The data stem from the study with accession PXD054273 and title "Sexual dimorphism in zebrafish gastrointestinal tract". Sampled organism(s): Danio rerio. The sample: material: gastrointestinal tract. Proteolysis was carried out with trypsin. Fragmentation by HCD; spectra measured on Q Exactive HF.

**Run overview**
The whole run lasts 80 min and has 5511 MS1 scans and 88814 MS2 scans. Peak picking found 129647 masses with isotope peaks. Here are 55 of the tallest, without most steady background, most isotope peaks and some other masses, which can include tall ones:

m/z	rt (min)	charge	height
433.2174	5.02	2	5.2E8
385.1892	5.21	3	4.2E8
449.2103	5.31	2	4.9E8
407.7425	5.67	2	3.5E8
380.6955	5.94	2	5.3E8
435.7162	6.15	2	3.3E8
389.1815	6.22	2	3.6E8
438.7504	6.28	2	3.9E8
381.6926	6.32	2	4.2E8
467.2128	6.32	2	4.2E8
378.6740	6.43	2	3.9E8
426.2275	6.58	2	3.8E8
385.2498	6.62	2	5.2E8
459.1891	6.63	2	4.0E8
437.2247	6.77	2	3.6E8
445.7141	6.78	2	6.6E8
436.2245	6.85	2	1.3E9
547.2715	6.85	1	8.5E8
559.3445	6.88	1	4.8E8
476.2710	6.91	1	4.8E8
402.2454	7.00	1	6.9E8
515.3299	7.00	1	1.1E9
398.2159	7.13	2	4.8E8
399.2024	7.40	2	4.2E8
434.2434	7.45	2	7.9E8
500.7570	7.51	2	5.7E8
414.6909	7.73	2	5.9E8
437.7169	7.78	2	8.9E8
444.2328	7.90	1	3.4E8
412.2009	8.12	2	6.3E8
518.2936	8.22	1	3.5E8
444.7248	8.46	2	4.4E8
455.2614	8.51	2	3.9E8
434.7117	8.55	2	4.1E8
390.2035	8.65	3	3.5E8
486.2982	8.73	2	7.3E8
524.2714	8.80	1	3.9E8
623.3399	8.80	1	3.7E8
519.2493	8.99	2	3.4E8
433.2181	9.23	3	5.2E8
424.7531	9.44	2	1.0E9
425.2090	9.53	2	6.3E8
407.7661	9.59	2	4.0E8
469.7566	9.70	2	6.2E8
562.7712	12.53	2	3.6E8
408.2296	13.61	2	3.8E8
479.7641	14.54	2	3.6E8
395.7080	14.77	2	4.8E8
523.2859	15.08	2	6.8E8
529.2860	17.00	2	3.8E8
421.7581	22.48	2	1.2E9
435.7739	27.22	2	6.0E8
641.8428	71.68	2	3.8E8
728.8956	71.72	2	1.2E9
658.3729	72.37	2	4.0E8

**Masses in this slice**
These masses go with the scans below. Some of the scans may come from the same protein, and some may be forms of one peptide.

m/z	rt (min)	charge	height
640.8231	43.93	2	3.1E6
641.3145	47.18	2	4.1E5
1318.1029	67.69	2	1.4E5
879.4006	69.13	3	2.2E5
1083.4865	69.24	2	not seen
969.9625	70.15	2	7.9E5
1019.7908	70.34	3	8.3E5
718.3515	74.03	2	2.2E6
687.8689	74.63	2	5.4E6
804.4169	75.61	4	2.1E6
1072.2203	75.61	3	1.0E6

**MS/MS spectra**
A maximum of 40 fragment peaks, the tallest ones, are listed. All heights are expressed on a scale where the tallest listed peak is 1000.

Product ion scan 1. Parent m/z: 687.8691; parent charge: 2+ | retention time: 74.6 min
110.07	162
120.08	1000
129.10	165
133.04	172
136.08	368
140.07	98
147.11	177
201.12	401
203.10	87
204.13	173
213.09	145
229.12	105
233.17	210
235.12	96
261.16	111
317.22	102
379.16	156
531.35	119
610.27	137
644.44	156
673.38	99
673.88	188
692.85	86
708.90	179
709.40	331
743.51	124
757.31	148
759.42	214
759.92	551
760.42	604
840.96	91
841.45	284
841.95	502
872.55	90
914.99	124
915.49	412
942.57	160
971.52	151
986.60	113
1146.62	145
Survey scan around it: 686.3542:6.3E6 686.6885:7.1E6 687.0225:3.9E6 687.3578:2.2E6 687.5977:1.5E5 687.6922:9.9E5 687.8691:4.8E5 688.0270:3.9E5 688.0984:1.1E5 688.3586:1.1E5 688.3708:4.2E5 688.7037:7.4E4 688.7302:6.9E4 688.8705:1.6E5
Explained peaks: 147.11 = y(1)+ | 204.13 = y(2)+ | 317.22 = y(3)+ | 531.35 = y(5)+ | 644.44 = y(6)+ | 743.51 = y(7)+ | 872.55 = y(8)+ | 986.60 = y(9)+ | 1146.62 = y(10)+ | 229.12 = b(2)+ | 129.10 = y(1)-H2O+ | 201.12 = a(2)+ | 133.04 = imm. C(cam)
Assignment: DIC[Carbamidomethyl]NEVLTLLGK
Reliability: confident, 99%
Source protein: a variant or close relative of 14-3-3 protein theta (ywhaqb, Q803M8)

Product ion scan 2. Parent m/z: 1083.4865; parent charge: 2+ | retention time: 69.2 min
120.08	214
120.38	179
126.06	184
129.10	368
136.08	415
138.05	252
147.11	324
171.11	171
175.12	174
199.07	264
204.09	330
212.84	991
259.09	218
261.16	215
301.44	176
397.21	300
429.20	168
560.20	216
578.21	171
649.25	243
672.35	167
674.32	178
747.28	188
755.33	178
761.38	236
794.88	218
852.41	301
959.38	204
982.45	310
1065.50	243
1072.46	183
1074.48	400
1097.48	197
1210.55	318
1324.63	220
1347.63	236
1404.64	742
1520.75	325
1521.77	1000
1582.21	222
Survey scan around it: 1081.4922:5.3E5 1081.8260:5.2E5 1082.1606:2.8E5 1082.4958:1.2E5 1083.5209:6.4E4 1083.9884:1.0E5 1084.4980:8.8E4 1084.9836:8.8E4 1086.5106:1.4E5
Explained peaks: 147.11 = y(1)+ | 397.21 = y(3)+ | 755.33 = y(6)+ | 982.45 = y(8)+ | 1097.48 = y(9)+ | 1210.55 = y(10)+ | 1347.63 = y(11)+ | 674.32 = y(11)++ | 1404.64 = y(12)+ | 794.88 = y(14)++ | 852.41 = y(15)++ | 578.21 = b(5)+ | 649.25 = b(6)+ | 129.10 = y(1)-H2O+ | 560.20 = b(5)-H2O+ | 1074.48 = precursor-H2O++ | 171.11 = internal IG | 120.08 = imm. F | 136.08 = imm. Y
Assignment: EAFDDAIGHLDNLNEDSYK
Reliability: confident, 99%
Source protein: a variant or close relative of 14-3-3 protein theta (ywhaqb, Q803M8)

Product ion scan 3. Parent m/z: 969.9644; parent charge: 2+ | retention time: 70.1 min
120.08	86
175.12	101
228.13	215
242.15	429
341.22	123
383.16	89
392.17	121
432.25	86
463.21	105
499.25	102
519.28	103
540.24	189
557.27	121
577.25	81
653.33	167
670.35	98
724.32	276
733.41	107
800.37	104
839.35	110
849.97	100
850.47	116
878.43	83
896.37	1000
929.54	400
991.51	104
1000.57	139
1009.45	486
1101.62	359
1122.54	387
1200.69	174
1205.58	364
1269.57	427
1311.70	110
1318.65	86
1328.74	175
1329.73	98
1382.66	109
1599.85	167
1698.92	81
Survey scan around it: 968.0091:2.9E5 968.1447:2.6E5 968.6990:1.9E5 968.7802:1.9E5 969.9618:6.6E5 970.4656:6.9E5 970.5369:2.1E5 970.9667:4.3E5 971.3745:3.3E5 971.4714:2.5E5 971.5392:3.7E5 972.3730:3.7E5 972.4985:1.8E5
Explained peaks: 175.12 = y(1)+ | 392.17 = y(3)+ | 463.21 = y(4)+ | 577.25 = y(5)+ | 724.32 = y(6)+ | 839.35 = y(7)+ | 896.37 = y(8)+ | 1009.45 = y(9)+ | 1122.54 = y(10)+ | 1269.57 = y(11)+ | 1382.66 = y(12)+ | 228.13 = b(2)+ | 557.27 = b(5)+ | 670.35 = b(6)+ | 1205.58 = y(11)-CH4SO+ | 540.24 = b(5)-NH3+ | 653.33 = b(6)-NH3+ | 800.37 = b(7)-NH3+ | 120.08 = imm. F
Assignment: LNTNNIM[Oxidation]LLGDFNAGC[Carbamidomethyl]R
Reliability: confident, 99%
Source protein: Deoxyribonuclease-1 isoform X1 (dnase1, A0AC58ILR1)

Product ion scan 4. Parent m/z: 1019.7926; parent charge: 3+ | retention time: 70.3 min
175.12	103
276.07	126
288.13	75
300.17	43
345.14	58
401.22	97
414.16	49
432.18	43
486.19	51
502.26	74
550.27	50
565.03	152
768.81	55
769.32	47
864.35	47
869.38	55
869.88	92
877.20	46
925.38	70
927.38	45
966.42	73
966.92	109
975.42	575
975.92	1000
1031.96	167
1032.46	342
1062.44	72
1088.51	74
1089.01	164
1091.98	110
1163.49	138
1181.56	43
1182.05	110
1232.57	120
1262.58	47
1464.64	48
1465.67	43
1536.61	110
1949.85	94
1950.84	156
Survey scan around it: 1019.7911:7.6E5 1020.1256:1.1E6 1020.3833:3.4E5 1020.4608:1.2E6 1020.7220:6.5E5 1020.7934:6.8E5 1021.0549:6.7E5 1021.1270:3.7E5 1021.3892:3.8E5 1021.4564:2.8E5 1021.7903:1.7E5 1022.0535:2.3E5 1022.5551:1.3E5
Explained peaks: 175.12 = y(1)+ | 550.27 = y(4)+ | 925.38 = y(7)+ | 1062.44 = y(8)+ | 1163.49 = y(9)+ | 1262.58 = y(10)+ | 1464.64 = y(12)+ | 869.38 = y(15)++ | 1949.85 = y(17)+ | 975.42 = y(17)++ | 1031.96 = y(18)++ | 1088.51 = y(19)++ | 1181.56 = y(20)++ | 345.14 = b(3)+ | 432.18 = b(4)+ | 966.42 = y(17)-H2O++ | 966.92 = y(17)-NH3++ | 414.16 = b(4)-H2O+ | 864.35 = b(7)-H2O+ | 401.22 = internal TWL | 486.19 = internal PDSAD | 869.88 = y(15)++ 13C | 975.92 = y(17)++ 13C | 1032.46 = y(18)++ 13C | 1089.01 = y(19)++ 13C | 1950.84 = y(17)+ 13C
Assignment: TDQSYTWLIPDSADTTVTHTNC[Carbamidomethyl]PYDR
Reliability: confident, 99%
Source protein: Deoxyribonuclease-1 isoform X1 (dnase1, A0AC58ILR1)

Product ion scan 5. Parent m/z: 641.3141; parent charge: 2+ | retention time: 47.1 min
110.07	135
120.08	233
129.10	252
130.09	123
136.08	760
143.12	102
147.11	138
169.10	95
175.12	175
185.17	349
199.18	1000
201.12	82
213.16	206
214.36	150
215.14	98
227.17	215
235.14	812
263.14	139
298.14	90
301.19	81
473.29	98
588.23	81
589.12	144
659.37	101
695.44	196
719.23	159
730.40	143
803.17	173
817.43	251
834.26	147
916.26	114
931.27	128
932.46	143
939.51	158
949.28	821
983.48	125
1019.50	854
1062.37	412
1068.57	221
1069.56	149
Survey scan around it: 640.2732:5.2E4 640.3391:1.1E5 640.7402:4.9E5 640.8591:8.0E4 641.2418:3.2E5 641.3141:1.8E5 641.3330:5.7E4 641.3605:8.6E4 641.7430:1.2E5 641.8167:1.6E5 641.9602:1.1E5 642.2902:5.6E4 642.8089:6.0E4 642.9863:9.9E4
Explained peaks: 175.12 = y(1)+ | 473.29 = y(4)+ | 659.37 = y(5)+ | 730.40 = y(6)+ | 817.43 = y(7)+ | 932.46 = y(8)+ | 1019.50 = y(9)+ | 263.14 = b(2)+ | 235.14 = a(2)+ | 136.08 = imm. Y
Assignment: YVSN[Deamidated]SAWANIR
Reliability: confident, 99%
Source protein: Deoxyribonuclease-1 isoform X1 (dnase1, A0AC58ILR1)

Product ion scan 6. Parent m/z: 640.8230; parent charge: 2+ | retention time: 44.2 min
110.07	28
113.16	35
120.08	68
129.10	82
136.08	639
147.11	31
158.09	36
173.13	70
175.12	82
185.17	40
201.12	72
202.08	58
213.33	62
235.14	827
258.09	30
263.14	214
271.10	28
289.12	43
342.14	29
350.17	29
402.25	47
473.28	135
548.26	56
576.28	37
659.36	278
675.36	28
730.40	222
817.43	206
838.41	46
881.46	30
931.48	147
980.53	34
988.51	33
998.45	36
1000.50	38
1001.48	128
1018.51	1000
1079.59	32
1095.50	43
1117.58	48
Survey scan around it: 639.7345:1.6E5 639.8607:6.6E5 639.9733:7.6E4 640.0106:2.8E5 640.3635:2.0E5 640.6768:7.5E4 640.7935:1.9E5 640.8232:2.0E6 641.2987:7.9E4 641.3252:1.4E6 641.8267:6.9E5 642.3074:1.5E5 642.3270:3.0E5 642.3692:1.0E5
Relative to scan 5, the neutral mass is about 0.98 Da lighter. Shared peaks include that scan's b(2)+, y(1)+, y(4)+, y(5)+, y(6)+ and y(7)+. Shifted by that mass: scan 5's y(8)+ to 931.48, y(9)+ to 1018.51.
Explained peaks: 175.12 = y(1)+ | 402.25 = y(3)+ | 473.28 = y(4)+ | 659.36 = y(5)+ | 730.40 = y(6)+ | 817.43 = y(7)+ | 931.48 = y(8)+ | 1018.51 = y(9)+ | 1117.58 = y(10)+ | 263.14 = b(2)+ | 350.17 = b(3)+ | 158.09 = y(1)-NH3+ | 1000.50 = y(9)-H2O+ | 1001.48 = y(9)-NH3+ | 235.14 = a(2)+ | 202.08 = internal SN | 271.10 = internal SNS-H2O | 289.12 = internal SNS | 136.08 = imm. Y
Assignment: YVSNSAWANIR
Reliability: confident, 99%
Source protein: Deoxyribonuclease-1 isoform X1 (dnase1, A0AC58ILR1)

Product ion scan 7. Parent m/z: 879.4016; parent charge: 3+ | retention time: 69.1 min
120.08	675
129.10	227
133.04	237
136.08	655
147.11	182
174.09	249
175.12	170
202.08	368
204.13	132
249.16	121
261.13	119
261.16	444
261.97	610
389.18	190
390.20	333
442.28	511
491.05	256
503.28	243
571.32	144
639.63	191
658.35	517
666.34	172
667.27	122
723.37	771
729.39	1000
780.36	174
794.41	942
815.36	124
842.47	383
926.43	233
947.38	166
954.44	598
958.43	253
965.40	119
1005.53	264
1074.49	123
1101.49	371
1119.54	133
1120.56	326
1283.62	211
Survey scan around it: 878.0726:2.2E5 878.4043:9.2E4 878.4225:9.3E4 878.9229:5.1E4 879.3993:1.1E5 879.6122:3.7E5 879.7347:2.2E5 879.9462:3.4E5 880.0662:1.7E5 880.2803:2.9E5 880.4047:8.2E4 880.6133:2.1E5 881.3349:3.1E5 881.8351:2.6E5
Explained peaks: 175.12 = y(1)+ | 442.28 = y(4)+ | 571.32 = y(5)+ | 658.35 = y(6)+ | 729.39 = y(7)+ | 842.47 = y(8)+ | 1005.53 = y(9)+ | 1120.56 = y(10)+ | 1283.62 = y(11)+ | 261.13 = b(2)+ | 965.40 = b(10)+ | 947.38 = b(10)-H2O+ | 202.08 = internal GGS | 389.18 = internal PYQ | 667.27 = internal PYQYD | 136.08 = imm. Y
Assignment: LM[Oxidation]DSVN[Deamidated]GGSSPYQYDYIASEPLGR
Reliability: leaning, 80%
Source protein: Deoxyribonuclease-1 isoform X1 (dnase1, A0AC58ILR1), if the peptide is right

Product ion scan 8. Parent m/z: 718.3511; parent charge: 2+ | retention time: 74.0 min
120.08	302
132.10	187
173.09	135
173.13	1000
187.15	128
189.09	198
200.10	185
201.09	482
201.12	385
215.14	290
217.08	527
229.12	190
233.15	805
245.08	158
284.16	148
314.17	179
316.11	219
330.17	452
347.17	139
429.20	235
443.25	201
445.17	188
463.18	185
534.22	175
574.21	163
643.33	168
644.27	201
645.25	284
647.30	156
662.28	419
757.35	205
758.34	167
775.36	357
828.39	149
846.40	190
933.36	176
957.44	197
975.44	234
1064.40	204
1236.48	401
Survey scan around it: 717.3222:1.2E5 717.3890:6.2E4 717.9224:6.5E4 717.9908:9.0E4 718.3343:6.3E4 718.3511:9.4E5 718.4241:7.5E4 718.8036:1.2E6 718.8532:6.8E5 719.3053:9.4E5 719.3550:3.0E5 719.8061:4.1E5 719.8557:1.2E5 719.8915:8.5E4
Explained peaks: 132.10 = y(1)+ | 233.15 = y(2)+ | 200.10 = b(2)+ | 347.17 = b(3)+ | 662.28 = b(6)+ | 775.36 = b(7)+ | 846.40 = b(8)+ | 975.44 = b(9)+ | 215.14 = y(2)-H2O+ | 330.17 = y(3)-H2O+ | 443.25 = y(4)-H2O+ | 643.33 = y(6)-H2O+ | 445.17 = b(4)-NH3+ | 574.21 = b(5)-NH3+ | 644.27 = b(6)-H2O+ | 645.25 = b(6)-NH3+ | 757.35 = b(7)-H2O+ | 758.34 = b(7)-NH3+ | 828.39 = b(8)-H2O+ | 957.44 = b(9)-H2O+ | 173.09 = internal EA-CO | 189.09 = internal DT-CO | 201.09 = internal EA | 201.12 = internal LD-CO | 217.08 = internal DT | 229.12 = internal LD | 245.08 = internal DE | 314.17 = internal EAI | 316.11 = internal DEA | 429.20 = internal DEAI | 463.18 = internal AFDE | 120.08 = imm. F
Assignment: QAFDEAIAELDTL
Reliability: confident, 99%
Source protein: 14-3-3 protein theta (ywhaqb, Q803M8)

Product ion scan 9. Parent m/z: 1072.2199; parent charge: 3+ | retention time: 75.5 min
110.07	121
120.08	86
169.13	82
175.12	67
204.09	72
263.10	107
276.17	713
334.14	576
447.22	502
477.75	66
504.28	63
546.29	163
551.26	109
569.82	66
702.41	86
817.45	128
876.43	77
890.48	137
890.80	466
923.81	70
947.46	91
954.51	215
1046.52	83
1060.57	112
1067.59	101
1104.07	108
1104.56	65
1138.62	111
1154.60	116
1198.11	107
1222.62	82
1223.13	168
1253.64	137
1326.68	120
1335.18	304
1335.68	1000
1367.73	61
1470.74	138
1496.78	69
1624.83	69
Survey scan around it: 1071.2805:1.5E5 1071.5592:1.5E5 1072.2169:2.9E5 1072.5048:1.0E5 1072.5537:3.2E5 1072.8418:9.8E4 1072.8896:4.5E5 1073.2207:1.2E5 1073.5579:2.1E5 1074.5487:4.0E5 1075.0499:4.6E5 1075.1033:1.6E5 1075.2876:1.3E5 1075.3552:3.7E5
Explained peaks: 175.12 = y(1)+ | 276.17 = y(2)+ | 504.28 = y(4)+ | 702.41 = y(6)+ | 817.45 = y(7)+ | 954.51 = y(8)+ | 477.75 = y(8)++ | 1067.59 = y(9)+ | 1138.62 = y(10)+ | 569.82 = y(10)++ | 1253.64 = y(11)+ | 1222.62 = y(22)++ | 1335.18 = y(24)++ | 263.10 = b(2)+ | 334.14 = b(3)+ | 447.22 = b(4)+ | 546.29 = b(5)+ | 1326.68 = y(24)-NH3++ | 551.26 = internal PQHTS | 110.07 = imm. H | 120.08 = imm. F | 1223.13 = y(22)++ 13C
Assignment: DFALVPQHTSPEVAVQEIDALHDVVLDTR
Reliability: confident, 99%
Source protein: Deoxyribonuclease-1 isoform X1 (dnase1, A0AC58ILR1)

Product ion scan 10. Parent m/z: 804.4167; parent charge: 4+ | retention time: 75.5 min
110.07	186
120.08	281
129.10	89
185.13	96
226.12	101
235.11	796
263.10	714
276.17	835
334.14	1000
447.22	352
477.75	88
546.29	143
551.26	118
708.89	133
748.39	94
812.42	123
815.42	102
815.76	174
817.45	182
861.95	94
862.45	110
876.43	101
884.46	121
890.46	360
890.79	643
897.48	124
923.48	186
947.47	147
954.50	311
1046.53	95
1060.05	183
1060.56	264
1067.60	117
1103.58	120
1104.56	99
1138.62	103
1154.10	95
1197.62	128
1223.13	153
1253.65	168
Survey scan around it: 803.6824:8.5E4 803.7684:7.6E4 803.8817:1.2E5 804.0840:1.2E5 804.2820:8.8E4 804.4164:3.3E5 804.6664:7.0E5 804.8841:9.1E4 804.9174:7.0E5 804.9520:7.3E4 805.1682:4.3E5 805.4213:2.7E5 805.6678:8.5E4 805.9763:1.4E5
Same neutral mass as scan 9, in a different charge state and at about the same time. The peaks in common include scan 9's b(5)+, y(2)+, y(7)+, y(8)+, y(8)++, y(9)+, y(10)+ and y(11)+.
Explained peaks: 276.17 = y(2)+ | 817.45 = y(7)+ | 954.50 = y(8)+ | 477.75 = y(8)++ | 1067.60 = y(9)+ | 1138.62 = y(10)+ | 1253.65 = y(11)+ | 748.39 = y(13)++ | 812.42 = y(14)++ | 861.95 = y(15)++ | 897.48 = y(16)++ | 1060.05 = y(19)++ | 1103.58 = y(20)++ | 1154.10 = y(21)++ | 815.42 = y(22)+++ | 890.46 = y(24)+++ | 923.48 = y(25)+++ | 263.10 = b(2)+ | 334.14 = b(3)+ | 447.22 = b(4)+ | 546.29 = b(5)+ | 235.11 = a(2)+ | 185.13 = internal AL | 226.12 = internal PQ | 551.26 = internal PQHTS | 110.07 = imm. H | 120.08 = imm. F | 815.76 = y(22)+++ 13C | 862.45 = y(15)++ 13C | 1060.56 = y(19)++ 13C
Assignment: DFALVPQHTSPEVAVQEIDALHDVVLDTR
Reliability: confident, 99%
Source protein: Deoxyribonuclease-1 isoform X1 (dnase1, A0AC58ILR1)

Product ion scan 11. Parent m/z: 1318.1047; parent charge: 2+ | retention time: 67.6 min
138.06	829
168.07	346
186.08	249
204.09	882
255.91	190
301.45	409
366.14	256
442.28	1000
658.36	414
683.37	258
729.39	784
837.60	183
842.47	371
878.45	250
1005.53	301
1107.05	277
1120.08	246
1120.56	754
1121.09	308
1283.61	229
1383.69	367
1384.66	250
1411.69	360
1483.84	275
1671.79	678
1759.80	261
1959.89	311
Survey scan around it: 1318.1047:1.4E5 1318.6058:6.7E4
Explained peaks: 442.28 = y(4)+ | 658.36 = y(6)+ | 729.39 = y(7)+ | 842.47 = y(8)+ | 1005.53 = y(9)+ | 1120.56 = y(10)+ | 1283.61 = y(11)+ | 1411.69 = y(12)+ | 1671.79 = y(14)+ | 1959.89 = y(18)+
Assignment: LM[Oxidation]DSVNGGSSPYQYDYIASEPLGR
Reliability: fairly confident, 90%
Source protein: Deoxyribonuclease-1 isoform X1 (dnase1, A0AC58ILR1)

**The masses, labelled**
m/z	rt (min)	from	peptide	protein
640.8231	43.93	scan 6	YVSNSAWANIR	dnase1
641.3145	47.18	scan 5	YVSN[Deamidated]SAWANIR	dnase1
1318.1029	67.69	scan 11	LM[Oxidation]DSVNGGSSPYQYDYIASEPLGR	dnase1
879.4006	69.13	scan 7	LM[Oxidation]DSVN[Deamidated]GGSSPYQYDYIASEPLGR (uncertain)	dnase1, if the peptide is right
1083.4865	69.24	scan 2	EAFDDAIGHLDNLNEDSYK	a variant or close relative of ywhaqb
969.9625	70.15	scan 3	LNTNNIM[Oxidation]LLGDFNAGC[Carbamidomethyl]R	dnase1
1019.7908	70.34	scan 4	TDQSYTWLIPDSADTTVTHTNC[Carbamidomethyl]PYDR	dnase1
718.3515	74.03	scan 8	QAFDEAIAELDTL	ywhaqb
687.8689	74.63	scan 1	DIC[Carbamidomethyl]NEVLTLLGK	a variant or close relative of ywhaqb
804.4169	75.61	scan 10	DFALVPQHTSPEVAVQEIDALHDVVLDTR	dnase1
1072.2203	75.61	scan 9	DFALVPQHTSPEVAVQEIDALHDVVLDTR	dnase1

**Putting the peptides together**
- Scans 1, 2 and 8: 3 peptides of 14-3-3 protein theta (ywhaqb, Q803M8) or of its close relatives.
- Scans 3, 4, 5, 6, 9, 10 and 11: 5 peptides of Deoxyribonuclease-1 isoform X1 (dnase1, A0AC58ILR1). These scans cover residues 70-93, 146-174, 177-204 and 207-232 of its 278 residues. Scan 7 may belong here too.